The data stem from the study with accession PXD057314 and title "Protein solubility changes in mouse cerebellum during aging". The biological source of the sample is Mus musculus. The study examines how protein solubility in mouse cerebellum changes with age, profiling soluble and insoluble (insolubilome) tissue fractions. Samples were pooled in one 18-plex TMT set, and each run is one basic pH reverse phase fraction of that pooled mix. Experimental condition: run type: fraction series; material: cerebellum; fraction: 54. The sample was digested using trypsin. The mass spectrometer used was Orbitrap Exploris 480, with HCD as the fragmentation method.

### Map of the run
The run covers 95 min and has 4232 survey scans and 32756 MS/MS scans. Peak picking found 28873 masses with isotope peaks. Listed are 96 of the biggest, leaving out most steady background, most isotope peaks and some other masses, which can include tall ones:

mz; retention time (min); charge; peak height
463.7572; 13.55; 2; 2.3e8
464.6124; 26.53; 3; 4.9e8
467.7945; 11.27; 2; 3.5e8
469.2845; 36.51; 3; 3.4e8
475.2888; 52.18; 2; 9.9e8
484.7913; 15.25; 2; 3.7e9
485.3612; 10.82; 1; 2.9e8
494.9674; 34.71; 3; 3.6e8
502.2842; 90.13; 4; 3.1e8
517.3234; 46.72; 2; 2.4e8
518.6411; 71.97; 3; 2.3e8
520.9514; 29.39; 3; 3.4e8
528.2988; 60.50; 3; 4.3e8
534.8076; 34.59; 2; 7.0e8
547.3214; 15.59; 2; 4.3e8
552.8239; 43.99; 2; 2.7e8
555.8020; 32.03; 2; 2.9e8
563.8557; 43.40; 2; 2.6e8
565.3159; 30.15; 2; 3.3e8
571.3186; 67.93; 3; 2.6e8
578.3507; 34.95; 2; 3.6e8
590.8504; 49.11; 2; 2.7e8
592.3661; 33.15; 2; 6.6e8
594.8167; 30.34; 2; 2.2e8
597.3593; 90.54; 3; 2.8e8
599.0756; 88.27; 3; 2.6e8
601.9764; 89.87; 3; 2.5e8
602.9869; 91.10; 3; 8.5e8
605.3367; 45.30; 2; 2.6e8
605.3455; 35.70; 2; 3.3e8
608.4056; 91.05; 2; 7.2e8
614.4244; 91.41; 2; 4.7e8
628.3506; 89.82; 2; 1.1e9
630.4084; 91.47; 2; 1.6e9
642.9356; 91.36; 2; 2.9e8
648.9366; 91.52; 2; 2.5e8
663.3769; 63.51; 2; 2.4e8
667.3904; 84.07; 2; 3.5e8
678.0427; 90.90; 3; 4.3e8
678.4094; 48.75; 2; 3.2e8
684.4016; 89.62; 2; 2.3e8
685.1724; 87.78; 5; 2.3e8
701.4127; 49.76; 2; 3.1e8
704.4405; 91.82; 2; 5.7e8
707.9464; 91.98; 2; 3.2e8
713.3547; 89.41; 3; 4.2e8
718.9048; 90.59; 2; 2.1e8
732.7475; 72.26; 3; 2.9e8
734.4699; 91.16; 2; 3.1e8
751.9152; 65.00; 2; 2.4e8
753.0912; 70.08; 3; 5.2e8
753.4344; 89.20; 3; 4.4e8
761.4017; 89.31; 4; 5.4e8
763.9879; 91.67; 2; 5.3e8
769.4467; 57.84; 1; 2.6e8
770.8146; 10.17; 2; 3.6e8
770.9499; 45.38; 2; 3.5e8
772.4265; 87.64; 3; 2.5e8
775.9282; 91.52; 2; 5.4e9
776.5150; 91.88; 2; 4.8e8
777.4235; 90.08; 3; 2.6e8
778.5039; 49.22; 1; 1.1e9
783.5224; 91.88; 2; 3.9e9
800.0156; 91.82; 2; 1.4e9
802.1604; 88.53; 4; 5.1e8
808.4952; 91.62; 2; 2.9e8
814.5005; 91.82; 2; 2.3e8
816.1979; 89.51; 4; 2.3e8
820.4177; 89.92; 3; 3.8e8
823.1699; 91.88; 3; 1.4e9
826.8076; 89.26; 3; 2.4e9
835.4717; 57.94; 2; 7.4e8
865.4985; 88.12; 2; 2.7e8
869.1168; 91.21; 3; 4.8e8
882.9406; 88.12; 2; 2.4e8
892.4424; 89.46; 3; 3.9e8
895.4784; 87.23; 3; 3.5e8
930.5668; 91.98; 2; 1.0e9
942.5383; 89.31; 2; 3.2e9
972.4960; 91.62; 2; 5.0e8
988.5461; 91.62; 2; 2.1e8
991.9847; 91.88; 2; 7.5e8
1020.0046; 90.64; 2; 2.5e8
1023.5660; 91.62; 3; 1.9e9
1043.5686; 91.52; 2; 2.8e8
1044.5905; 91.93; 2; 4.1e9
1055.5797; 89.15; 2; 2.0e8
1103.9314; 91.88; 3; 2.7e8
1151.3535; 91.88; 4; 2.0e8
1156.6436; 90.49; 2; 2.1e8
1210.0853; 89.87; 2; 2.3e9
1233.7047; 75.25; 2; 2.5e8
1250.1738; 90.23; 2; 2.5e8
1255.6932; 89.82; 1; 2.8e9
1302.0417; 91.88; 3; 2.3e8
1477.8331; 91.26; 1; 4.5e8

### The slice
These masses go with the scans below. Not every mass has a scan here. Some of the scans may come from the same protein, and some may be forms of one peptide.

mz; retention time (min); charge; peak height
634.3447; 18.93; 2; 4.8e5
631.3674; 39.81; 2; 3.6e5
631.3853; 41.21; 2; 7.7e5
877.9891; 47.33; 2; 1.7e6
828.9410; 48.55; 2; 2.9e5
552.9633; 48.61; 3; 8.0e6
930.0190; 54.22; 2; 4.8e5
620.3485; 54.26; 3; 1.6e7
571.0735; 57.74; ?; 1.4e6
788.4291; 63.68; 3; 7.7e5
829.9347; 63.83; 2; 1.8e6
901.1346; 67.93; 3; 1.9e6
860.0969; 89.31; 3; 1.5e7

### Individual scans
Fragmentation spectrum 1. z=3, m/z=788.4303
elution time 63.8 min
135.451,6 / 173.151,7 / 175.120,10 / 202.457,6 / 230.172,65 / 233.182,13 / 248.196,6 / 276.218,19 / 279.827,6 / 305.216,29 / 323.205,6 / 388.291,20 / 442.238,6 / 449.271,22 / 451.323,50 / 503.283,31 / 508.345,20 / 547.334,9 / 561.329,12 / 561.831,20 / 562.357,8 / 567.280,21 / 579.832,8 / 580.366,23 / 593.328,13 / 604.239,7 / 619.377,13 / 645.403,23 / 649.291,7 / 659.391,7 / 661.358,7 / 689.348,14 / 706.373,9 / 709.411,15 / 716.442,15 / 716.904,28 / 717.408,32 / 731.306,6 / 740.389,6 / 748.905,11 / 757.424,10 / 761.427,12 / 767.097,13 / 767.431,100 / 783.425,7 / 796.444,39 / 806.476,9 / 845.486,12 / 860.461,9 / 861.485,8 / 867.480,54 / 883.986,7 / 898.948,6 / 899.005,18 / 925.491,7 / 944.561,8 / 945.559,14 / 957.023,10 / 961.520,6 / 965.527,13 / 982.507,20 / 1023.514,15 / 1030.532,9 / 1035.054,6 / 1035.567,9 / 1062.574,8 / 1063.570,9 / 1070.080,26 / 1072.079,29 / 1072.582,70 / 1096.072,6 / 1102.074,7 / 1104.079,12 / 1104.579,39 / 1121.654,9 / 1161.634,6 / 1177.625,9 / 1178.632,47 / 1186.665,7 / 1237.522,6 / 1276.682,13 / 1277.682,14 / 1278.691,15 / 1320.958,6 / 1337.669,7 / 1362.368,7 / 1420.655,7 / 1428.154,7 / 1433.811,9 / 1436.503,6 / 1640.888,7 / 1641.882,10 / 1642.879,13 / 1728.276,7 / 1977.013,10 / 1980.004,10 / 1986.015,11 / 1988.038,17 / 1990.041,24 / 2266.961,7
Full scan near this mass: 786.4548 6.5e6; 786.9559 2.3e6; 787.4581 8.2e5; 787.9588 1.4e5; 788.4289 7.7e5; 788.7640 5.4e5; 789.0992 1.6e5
Candidate: [+304.2071]-M[+15.9949]DGEK[+304.2071]PVDASEEK[+304.2071] (secure)
What each peak is: y1 = 451.32; y2 = 580.37; y3 = 709.41; y4 = 796.44; y5 = 867.48; y6 = 982.51; y8 = 1178.63; y11^2 = 899.01; b2 = 567.28; b5^2 = 593.33; b8^2 = 748.91; y2-H2O = 562.36; y7-H2O = 1063.57; y10-H2O^2 = 861.49; b2-CH4SO = 503.28; b4-CH4SO = 689.35; b5-CH4SO = 1121.65; b8-NH3^2 = 740.39; parent-CH4SO^3 = 767.10; int. GEK[+304.2071] = 619.38; whole tag = 305.22

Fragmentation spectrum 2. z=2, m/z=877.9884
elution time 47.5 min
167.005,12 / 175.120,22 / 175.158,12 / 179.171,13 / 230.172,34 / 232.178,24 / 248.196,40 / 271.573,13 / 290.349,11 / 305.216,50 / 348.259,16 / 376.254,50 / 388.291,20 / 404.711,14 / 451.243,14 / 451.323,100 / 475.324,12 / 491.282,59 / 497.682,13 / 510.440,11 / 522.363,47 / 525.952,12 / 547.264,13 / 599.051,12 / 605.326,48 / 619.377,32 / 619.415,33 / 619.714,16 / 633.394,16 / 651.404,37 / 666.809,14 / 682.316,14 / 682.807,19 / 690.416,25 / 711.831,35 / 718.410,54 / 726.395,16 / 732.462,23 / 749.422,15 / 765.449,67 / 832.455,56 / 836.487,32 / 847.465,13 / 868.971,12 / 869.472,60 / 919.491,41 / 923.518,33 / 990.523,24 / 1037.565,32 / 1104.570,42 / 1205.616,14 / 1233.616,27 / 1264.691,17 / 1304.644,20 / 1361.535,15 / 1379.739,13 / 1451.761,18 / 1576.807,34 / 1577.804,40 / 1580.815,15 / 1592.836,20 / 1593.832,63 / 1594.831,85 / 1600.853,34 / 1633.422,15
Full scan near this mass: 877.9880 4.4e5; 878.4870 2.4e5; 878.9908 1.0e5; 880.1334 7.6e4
Candidate: [+304.2071]-ADNLNSANEAK[+304.2071] (secure)
What each peak is: y1 = 451.32; y2 = 522.36; y3 = 651.40; y4 = 765.45; y5 = 836.49; y6 = 923.52; y7 = 1037.57; y9 = 1264.69; b1 = 376.25; b2 = 491.28; b3 = 605.33; b4 = 718.41; b5 = 832.46; b6 = 919.49; b7 = 990.52; b8 = 1104.57; b9 = 1233.62; b10 = 1304.64; y3-H2O = 633.39; a1 = 348.26; a4 = 690.42; a9 = 1205.62; parent-NH3^2 = 869.47; whole tag = 305.22

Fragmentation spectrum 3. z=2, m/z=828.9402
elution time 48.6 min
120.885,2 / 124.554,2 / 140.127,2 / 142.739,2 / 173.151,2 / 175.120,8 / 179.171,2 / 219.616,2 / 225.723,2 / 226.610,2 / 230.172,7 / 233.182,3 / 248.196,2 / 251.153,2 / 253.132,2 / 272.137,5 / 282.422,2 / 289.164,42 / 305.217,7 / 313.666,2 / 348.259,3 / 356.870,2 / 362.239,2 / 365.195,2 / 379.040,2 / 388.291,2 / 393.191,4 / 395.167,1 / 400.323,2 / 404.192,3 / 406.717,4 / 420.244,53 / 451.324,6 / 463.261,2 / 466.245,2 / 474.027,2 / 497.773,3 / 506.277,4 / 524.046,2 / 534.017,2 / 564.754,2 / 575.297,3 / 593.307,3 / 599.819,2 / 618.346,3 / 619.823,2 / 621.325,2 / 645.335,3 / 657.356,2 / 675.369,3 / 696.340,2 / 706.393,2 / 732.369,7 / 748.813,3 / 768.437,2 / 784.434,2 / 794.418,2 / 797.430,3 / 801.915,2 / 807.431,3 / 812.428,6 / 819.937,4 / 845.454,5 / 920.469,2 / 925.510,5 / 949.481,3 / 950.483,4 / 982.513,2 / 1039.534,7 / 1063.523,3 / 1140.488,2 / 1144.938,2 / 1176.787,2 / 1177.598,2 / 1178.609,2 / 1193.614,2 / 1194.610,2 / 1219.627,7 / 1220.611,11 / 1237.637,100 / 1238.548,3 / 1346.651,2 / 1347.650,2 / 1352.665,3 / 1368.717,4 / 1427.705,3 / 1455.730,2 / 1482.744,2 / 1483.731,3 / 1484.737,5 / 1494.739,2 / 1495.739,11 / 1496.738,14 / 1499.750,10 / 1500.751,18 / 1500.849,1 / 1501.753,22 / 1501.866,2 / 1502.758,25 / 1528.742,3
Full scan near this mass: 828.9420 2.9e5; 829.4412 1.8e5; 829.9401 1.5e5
Candidate: [+304.2071]-DPTGHLSLQDNR (secure)
What each peak is: y1 = 175.12; y2 = 289.16; y3 = 404.19; y5 = 645.34; y6 = 732.37; y7 = 845.45; y8 = 982.51; y9 = 1039.53; y11 = 1237.64; b1 = 420.24; b3 = 618.35; b4 = 675.37; b5 = 812.43; b6 = 925.51; b6^2 = 463.26; b10 = 1368.72; y2-NH3 = 272.14; y11-H2O = 1219.63; y11-NH3 = 1220.61; b4-H2O = 657.36; b5-H2O = 794.42; b7-H2O^2 = 497.77; a5 = 784.43; parent-H2O^2 = 819.94; int. HL = 251.15; int. PTGH = 393.19; int. PTGHL = 506.28; int. PTGHLS = 593.31; whole tag = 305.22

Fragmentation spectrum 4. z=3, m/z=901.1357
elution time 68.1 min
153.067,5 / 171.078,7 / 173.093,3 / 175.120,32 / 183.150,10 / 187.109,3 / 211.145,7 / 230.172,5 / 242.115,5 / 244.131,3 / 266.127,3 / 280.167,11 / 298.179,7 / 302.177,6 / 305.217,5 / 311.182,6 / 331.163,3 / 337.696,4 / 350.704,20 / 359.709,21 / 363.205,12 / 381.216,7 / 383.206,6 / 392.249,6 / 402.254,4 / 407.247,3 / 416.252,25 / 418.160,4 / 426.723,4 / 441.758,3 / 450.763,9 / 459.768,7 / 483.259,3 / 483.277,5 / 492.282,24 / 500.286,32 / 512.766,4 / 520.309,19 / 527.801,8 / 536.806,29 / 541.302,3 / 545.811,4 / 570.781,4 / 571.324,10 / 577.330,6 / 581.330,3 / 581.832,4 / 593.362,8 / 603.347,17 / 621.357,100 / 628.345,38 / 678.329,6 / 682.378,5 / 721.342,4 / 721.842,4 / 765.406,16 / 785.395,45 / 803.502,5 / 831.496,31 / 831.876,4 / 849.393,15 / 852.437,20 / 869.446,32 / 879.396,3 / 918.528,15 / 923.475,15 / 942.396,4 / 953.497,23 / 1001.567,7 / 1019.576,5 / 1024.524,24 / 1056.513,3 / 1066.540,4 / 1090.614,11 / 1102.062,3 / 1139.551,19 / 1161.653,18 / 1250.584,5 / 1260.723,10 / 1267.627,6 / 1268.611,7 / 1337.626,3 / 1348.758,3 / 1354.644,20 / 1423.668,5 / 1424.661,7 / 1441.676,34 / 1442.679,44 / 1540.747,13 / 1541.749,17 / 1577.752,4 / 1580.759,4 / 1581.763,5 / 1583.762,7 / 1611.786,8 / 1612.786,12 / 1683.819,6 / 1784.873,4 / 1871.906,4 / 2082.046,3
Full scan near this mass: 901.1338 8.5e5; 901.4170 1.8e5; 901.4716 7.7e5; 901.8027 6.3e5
Candidate: [+304.2071]-SQTPLSTAAVSSQDTASHGAPLDR (secure)
What each peak is: y1 = 175.12; y4 = 500.29; y5 = 571.32; y6 = 628.35; y7 = 765.41; y7^2 = 383.21; y8 = 852.44; y8^2 = 426.72; y9 = 923.48; y10 = 1024.52; y10^2 = 512.77; y11 = 1139.55; y13 = 1354.64; y14 = 1441.68; y14^2 = 721.34; y15 = 1540.75; y16 = 1611.79; b1 = 392.25; b2 = 520.31; b3 = 621.36; b5 = 831.50; b6 = 918.53; b7 = 1019.58; b8 = 1090.61; b9 = 1161.65; b10 = 1260.72; y4-NH3 = 483.26; y12-NH3 = 1250.58; y13-NH3 = 1337.63; y14-H2O = 1423.67; y14-NH3 = 1424.66; b3-H2O = 603.35; b7-H2O = 1001.57; a3 = 593.36; a5 = 803.50; int. TA = 173.09; int. PL-CO = 183.15; int. VS = 187.11; int. PL = 211.15; int. TAA = 244.13; int. HGA = 266.13; int. PLS-H2O = 280.17; int. PLS = 298.18; int. STAA = 331.16; int. SSQD = 418.16; int. PLSTAA = 541.30; whole tag = 305.22; y14^2 isotope = 721.84; y14 isotope = 1442.68; y15 isotope = 1541.75; y16 isotope = 1612.79

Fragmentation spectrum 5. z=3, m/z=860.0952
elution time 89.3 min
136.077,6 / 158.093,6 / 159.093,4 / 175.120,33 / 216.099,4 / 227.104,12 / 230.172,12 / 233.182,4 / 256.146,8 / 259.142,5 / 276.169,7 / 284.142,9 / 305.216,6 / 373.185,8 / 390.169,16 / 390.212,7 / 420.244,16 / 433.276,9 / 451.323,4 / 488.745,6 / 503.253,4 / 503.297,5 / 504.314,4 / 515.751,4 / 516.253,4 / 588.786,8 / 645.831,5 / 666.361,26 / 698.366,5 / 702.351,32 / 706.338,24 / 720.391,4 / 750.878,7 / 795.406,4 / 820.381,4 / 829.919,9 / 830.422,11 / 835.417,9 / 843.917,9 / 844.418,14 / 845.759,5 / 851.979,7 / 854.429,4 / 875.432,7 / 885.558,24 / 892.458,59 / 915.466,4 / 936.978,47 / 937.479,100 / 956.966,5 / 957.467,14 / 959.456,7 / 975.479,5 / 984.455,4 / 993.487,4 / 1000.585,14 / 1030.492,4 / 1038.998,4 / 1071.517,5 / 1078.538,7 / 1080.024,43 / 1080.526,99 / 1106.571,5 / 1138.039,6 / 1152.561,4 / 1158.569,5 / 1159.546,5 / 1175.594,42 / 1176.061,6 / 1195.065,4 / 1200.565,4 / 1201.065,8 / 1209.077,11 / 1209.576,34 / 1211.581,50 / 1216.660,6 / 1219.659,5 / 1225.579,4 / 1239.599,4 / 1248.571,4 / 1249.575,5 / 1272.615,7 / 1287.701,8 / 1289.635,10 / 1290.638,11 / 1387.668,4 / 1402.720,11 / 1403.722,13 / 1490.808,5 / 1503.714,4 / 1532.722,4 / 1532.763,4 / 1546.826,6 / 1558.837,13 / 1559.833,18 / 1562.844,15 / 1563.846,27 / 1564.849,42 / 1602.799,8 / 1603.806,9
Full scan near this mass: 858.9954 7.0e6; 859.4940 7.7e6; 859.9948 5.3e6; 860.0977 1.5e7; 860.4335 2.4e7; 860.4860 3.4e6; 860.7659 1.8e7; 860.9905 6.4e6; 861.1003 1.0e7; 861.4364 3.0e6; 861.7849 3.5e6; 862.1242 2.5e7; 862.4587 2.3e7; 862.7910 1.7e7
Candidate: [+304.2071]-DGGGDGGRAELNPWPEYINTR (secure)
What each peak is: y1 = 175.12; y2 = 276.17; y3 = 390.21; y4 = 503.30; y5 = 666.36; y6 = 795.41; y7 = 892.46; y8 = 1078.54; y9 = 1175.59; y11 = 1402.72; y13 = 1602.80; y16^2 = 936.98; y20^2 = 1080.02; b1 = 420.24; b5 = 706.34; b7 = 820.38; b8^2 = 488.75; b10^2 = 588.79; b12^2 = 702.35; b13^2 = 750.88; b14^2 = 843.92; b16^2 = 956.97; y1-NH3 = 158.09; y2-NH3 = 259.14; y3-NH3 = 373.19; y7-NH3 = 875.43; y20-NH3^2 = 1071.52; b8-NH3 = 959.46; b9-NH3 = 1030.49; b9-NH3^2 = 515.75; b10-NH3 = 1159.55; b11-NH3 = 1272.62; parent-NH3^3 = 854.43; parent^2 = 1289.64; int. PEY = 390.17; int. PEYI = 503.25; Imm-Y = 136.08; Imm-W = 159.09; whole tag = 305.22; b9-NH3^2 isotope = 516.25; b14^2 isotope = 844.42; y16^2 isotope = 937.48; y20^2 isotope = 1080.53; y11 isotope = 1403.72; y13 isotope = 1603.81

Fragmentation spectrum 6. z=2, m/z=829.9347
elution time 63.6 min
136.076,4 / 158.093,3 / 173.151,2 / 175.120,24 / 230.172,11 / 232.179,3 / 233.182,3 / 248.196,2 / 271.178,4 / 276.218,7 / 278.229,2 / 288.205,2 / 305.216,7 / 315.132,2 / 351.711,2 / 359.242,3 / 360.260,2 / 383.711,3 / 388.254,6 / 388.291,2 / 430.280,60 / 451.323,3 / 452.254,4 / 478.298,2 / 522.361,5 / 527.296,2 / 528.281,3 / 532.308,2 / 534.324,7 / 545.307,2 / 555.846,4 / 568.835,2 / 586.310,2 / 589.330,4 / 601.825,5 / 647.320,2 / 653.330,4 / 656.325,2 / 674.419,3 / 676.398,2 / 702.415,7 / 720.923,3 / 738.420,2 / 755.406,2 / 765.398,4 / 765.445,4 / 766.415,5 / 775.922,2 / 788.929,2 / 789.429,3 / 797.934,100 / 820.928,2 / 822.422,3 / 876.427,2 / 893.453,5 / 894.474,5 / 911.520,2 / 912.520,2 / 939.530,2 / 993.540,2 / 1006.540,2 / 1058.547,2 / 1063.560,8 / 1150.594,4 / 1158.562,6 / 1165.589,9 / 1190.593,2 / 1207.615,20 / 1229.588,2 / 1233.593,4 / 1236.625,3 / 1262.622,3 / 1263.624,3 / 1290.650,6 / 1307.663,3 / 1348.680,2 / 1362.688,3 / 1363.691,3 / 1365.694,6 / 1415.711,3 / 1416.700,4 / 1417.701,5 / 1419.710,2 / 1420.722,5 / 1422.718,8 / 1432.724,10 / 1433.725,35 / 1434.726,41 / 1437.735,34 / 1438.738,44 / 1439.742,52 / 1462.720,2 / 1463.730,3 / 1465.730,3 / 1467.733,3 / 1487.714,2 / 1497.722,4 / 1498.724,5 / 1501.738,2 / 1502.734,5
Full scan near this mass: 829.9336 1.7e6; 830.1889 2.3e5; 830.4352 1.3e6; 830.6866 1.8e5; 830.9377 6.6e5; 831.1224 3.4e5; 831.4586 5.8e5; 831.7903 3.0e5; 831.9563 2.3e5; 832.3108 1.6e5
Candidate: [+304.2071]-M[+15.9949]GSGIQYGDAALR (secure)
What each peak is: y1 = 175.12; y2 = 288.21; y3 = 359.24; y4 = 430.28; y5 = 545.31; y7 = 765.40; y8 = 893.45; y9 = 1006.54; y10 = 1063.56; y11 = 1150.59; y12 = 1207.62; b1 = 452.25; b4 = 653.33; b5 = 766.42; b6 = 894.47; b9 = 1229.59; y1-NH3 = 158.09; y2-NH3 = 271.18; y5-H2O = 527.30; y5-NH3 = 528.28; y8-NH3 = 876.43; y12-NH3 = 1190.59; b3-CH4SO = 532.31; b4-CH4SO = 589.33; b5-CH4SO = 702.42; b7-CH4SO = 993.54; b9-CH4SO = 1165.59; b10-CH4SO = 1236.63; b11-CH4SO = 1307.66; b12-NH3 = 1467.73; a5 = 738.42; parent-CH4SO^2 = 797.93; parent-H2O^2 = 820.93; int. GDAA = 315.13; Imm-Y = 136.08; whole tag = 305.22

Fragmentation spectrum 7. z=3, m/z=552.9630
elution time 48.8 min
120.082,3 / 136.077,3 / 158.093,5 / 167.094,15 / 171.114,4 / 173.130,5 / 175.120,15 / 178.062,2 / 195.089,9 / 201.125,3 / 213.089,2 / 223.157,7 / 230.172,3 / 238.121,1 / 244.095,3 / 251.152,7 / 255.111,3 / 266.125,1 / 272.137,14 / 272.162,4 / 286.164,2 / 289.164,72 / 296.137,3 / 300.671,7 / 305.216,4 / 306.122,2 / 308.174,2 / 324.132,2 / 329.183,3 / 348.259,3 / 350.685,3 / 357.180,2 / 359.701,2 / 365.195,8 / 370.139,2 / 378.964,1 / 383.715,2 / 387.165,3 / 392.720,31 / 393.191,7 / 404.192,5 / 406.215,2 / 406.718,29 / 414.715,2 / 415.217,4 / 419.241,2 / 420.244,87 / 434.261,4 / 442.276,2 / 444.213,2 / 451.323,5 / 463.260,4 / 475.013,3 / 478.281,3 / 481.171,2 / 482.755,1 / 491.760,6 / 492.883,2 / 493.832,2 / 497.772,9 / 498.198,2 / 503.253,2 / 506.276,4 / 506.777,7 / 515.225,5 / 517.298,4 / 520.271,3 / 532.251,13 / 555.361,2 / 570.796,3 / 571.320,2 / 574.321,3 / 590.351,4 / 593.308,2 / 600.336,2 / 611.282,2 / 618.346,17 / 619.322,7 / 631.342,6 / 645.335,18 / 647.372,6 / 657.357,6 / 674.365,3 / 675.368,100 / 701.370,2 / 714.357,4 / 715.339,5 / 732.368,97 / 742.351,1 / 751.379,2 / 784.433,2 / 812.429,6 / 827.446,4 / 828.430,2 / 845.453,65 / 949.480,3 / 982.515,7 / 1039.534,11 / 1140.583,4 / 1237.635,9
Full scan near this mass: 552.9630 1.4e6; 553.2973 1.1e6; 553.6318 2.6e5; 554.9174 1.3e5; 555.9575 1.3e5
Same neutral mass as scan 3, at another charge and at about the same time. Shared peaks include scan 3's y2, y3, y5, y6, y7, y8, y9 and y11.
Candidate: [+304.2071]-DPTGHLSLQDNR (secure)
What each peak is: y1 = 175.12; y2 = 289.16; y3 = 404.19; y4 = 532.25; y5 = 645.34; y6 = 732.37; y7 = 845.45; y8 = 982.52; y8^2 = 491.76; y9 = 1039.53; y9^2 = 520.27; y10 = 1140.58; y10^2 = 570.80; y11 = 1237.64; y11^2 = 619.32; b1 = 420.24; b2 = 517.30; b3 = 618.35; b4 = 675.37; b5 = 812.43; b5^2 = 406.72; b6^2 = 463.26; b7^2 = 506.78; y1-NH3 = 158.09; y2-NH3 = 272.14; y3-NH3 = 387.17; y4-NH3 = 515.23; y6-H2O = 714.36; y6-NH3 = 715.34; y7-H2O = 827.45; y7-NH3 = 828.43; y7-NH3^2 = 414.72; y8-H2O^2 = 482.76; b3-H2O = 600.34; b4-H2O = 657.36; b7-H2O^2 = 497.77; a3 = 590.35; a4 = 647.37; a5 = 784.43; int. GH-CO = 167.09; int. LS-CO = 173.13; int. GH = 195.09; int. LS = 201.13; int. HL-CO = 223.16; int. QD = 244.10; int. HL = 251.15; int. TGH = 296.14; int. GHL = 308.17; int. SLQ = 329.18; int. LQD = 357.18; int. PTGH = 393.19; int. SLQD = 444.21; int. PTGHL = 506.28; int. PTGHLS = 593.31; whole tag = 305.22

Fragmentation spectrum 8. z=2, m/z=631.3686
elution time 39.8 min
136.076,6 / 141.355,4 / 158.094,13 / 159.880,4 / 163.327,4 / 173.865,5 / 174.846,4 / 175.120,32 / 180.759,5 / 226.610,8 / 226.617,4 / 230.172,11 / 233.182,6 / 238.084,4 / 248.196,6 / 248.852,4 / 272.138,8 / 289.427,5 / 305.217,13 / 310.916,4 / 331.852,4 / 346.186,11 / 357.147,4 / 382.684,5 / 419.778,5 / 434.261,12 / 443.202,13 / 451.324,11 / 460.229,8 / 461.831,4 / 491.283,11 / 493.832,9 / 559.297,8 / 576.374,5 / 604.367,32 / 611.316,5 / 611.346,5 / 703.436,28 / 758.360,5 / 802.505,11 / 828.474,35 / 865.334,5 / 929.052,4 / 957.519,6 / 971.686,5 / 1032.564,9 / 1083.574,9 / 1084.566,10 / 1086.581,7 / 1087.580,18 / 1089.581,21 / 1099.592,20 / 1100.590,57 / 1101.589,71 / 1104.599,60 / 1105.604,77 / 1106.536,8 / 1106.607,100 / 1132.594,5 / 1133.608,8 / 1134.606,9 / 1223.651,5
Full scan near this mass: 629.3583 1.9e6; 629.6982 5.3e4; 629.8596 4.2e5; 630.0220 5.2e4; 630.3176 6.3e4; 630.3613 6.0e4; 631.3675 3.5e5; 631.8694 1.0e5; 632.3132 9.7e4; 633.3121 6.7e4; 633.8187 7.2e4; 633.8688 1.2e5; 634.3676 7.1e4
Candidate: [+304.2071]-EGIVVNGNR (secure)
What each peak is: y1 = 175.12; y3 = 346.19; y4 = 460.23; y5 = 559.30; y8 = 828.47; b1 = 434.26; b2 = 491.28; b3 = 604.37; b4 = 703.44; b5 = 802.51; y1-NH3 = 158.09; y2-NH3 = 272.14; y4-NH3 = 443.20; a3 = 576.37; whole tag = 305.22

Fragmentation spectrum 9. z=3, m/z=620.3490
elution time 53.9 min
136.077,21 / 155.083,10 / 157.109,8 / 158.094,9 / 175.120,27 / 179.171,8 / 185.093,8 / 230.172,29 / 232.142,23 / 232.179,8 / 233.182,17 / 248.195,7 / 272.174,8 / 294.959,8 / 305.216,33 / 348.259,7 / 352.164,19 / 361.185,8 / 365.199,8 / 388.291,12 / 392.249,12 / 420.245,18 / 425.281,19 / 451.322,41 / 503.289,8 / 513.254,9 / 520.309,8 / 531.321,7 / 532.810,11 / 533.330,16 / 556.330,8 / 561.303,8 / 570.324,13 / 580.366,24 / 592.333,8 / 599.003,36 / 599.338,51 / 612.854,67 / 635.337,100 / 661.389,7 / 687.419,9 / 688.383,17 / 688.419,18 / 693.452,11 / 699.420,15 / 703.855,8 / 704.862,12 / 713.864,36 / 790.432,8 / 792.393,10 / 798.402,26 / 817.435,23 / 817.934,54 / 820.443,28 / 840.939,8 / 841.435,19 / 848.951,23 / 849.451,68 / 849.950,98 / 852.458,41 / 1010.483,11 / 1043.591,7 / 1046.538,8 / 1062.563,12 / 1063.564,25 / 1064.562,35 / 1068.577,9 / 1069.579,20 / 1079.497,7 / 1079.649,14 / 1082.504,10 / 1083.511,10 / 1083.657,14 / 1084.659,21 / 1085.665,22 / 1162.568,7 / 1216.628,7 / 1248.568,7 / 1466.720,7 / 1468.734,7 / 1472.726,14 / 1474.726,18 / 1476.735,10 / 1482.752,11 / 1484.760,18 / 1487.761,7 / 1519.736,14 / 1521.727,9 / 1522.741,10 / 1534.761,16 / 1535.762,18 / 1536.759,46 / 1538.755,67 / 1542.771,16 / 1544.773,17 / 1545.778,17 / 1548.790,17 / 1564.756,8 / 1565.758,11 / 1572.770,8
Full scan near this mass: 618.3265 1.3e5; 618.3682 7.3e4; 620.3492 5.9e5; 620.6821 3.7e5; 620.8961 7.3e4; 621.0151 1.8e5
Candidate: [+304.2071]-SQDYPDRLEK[+304.2071] (secure)
What each peak is: y1 = 451.32; y2 = 580.37; y3 = 693.45; y4^2 = 425.28; y6^2 = 531.32; y7^2 = 612.85; b1 = 392.25; b2 = 520.31; b3 = 635.34; b4 = 798.40; b6 = 1010.48; b9^2 = 704.86; Imm-Y = 136.08; whole tag = 305.22

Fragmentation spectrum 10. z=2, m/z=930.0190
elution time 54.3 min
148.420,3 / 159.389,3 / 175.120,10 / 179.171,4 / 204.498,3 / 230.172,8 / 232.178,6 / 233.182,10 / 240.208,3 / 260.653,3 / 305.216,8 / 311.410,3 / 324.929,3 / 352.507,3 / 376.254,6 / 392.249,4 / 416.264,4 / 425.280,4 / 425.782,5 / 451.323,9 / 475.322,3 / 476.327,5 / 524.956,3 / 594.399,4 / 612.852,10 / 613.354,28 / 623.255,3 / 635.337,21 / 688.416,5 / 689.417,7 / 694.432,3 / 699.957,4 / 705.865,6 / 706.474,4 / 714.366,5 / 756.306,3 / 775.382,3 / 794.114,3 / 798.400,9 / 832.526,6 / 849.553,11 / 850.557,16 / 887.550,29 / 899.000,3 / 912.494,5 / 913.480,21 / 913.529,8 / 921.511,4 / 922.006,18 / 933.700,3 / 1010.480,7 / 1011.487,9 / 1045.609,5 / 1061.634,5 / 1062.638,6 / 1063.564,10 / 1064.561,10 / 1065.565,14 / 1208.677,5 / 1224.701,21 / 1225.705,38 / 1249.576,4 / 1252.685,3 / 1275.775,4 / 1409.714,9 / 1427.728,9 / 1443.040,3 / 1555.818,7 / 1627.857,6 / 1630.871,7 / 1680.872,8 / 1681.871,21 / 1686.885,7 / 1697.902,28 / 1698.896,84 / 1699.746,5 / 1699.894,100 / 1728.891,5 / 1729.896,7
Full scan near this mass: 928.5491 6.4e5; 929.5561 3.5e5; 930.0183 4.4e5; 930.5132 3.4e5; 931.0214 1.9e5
Same neutral mass as scan 9, in a different charge state and at about the same time. Recurring here: that scan's b1, b3, b4, b6, y1 and y7^2.
Candidate: [+304.2071]-SQDYPDRLEK[+304.2071] (probable)
What each peak is: y1 = 451.32; y4 = 849.55; y6 = 1061.63; y7 = 1224.70; y7^2 = 612.85; b1 = 392.25; b3 = 635.34; b4 = 798.40; b6 = 1010.48; y4-NH3 = 832.53; parent-NH3^2 = 921.51; whole tag = 305.22; y6 isotope = 1062.64

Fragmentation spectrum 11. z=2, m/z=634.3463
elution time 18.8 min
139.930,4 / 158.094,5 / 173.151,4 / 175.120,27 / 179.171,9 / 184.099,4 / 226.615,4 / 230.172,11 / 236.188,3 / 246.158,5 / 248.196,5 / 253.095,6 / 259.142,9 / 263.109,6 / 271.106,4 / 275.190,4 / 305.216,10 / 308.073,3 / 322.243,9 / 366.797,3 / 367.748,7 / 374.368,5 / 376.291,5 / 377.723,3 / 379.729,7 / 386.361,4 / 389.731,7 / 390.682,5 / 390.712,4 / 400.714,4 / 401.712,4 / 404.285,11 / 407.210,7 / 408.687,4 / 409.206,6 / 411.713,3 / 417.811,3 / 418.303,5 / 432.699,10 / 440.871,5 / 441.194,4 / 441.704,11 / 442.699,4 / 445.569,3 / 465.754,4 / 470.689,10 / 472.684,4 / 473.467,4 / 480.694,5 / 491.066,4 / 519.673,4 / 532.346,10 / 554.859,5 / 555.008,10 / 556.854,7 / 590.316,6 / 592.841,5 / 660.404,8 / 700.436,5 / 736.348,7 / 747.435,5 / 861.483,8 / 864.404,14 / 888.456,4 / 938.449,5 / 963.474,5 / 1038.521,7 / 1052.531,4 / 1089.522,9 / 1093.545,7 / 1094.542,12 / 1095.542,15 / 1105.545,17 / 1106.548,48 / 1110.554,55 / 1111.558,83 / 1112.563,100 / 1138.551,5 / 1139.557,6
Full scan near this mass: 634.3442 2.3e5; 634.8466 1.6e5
Candidate: [+304.2071]-VQQSNMTR (secure)
What each peak is: y1 = 175.12; y3 = 407.21; y6 = 736.35; y7 = 864.40; b1 = 404.29; b2 = 532.35; b3 = 660.40; b4 = 747.44; b5 = 861.48; y1-NH3 = 158.09; y2-NH3 = 259.14; a1 = 376.29; whole tag = 305.22

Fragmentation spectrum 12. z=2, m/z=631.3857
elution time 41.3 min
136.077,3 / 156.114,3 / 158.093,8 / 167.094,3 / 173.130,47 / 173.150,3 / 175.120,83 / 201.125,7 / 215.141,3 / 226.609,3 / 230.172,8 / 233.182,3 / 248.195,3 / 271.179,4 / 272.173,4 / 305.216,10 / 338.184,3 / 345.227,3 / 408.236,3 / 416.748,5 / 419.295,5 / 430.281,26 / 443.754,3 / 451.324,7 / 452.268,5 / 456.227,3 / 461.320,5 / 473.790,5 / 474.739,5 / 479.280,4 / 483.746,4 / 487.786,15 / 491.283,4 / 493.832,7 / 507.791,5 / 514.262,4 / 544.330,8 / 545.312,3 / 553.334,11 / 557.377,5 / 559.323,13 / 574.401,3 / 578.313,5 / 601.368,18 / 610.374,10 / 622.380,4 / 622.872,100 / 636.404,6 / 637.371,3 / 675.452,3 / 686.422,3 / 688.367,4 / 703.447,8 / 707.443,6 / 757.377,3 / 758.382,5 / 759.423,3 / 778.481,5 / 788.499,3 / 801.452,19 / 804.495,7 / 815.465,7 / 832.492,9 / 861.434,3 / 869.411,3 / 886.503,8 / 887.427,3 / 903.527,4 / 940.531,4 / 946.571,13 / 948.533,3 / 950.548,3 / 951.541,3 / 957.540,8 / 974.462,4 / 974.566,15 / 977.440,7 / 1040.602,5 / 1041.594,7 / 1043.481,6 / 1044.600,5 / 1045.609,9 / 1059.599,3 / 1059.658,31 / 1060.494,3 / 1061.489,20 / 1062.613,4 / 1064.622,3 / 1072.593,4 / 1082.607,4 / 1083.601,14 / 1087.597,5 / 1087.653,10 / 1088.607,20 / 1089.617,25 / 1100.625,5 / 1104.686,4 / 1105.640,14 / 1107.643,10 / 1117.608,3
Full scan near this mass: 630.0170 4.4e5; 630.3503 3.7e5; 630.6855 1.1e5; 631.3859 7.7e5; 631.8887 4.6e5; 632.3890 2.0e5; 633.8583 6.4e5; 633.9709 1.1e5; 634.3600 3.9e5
Candidate: [+304.2071]-RLEEAALR (secure)
What each peak is: y1 = 175.12; y4 = 430.28; y5 = 559.32; y6 = 688.37; y7 = 801.45; b1 = 461.32; b2 = 574.40; b3 = 703.45; b4 = 832.49; b4^2 = 416.75; b5 = 903.53; b5^2 = 452.27; b6 = 974.57; b6^2 = 487.79; b7 = 1087.65; b7^2 = 544.33; y1-NH3 = 158.09; y2-NH3 = 271.18; b2-NH3 = 557.38; b3-NH3 = 686.42; b4-NH3 = 815.47; b4-NH3^2 = 408.24; b5-NH3 = 886.50; b5-NH3^2 = 443.75; b6-NH3 = 957.54; a3 = 675.45; a4 = 804.50; a6 = 946.57; a7 = 1059.66; parent-H2O^2 = 622.38; parent-NH3^2 = 622.87; whole tag = 305.22

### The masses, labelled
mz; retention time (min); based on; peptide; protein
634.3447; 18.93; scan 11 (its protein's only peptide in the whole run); [+304.2071]-VQQSNMTR; Gbp3 (rests on one peptide)
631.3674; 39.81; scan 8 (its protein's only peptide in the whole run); [+304.2071]-EGIVVNGNR; Gbp7 (rests on one peptide)
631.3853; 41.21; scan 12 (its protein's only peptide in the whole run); [+304.2071]-RLEEAALR; Ccdc47 (rests on one peptide)
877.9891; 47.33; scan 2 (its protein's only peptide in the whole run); [+304.2071]-ADNLNSANEAK[+304.2071]; Znf280d (rests on one peptide)
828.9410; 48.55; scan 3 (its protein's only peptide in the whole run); [+304.2071]-DPTGHLSLQDNR; Man2c1 (rests on one peptide)
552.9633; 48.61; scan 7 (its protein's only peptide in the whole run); [+304.2071]-DPTGHLSLQDNR; Man2c1 (rests on one peptide)
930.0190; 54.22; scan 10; [+304.2071]-SQDYPDRLEK[+304.2071]; Rims1
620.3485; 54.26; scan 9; [+304.2071]-SQDYPDRLEK[+304.2071]; Rims1
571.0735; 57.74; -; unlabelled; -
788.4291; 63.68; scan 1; [+304.2071]-M[+15.9949]DGEK[+304.2071]PVDASEEK[+304.2071]; Tars1
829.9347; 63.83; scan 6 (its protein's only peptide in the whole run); [+304.2071]-M[+15.9949]GSGIQYGDAALR; Rab4a (rests on one peptide)
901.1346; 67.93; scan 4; [+304.2071]-SQTPLSTAAVSSQDTASHGAPLDR; Rims1
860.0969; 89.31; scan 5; [+304.2071]-DGGGDGGRAELNPWPEYINTR; Tars1

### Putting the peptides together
- Scans 1 and 5: 2 peptides of Threonine--tRNA ligase 1, cytoplasmic (Tars1, Q9D0R2). These scans cover residues 13-25 and 36-56 of its 722 residues.
- Scans 4, 9 and 10: 2 peptides of Regulating synaptic membrane exocytosis protein 1 (Rims1, Q99NE5). These scans cover residues 241-264 and 346-355 of its 1463 residues.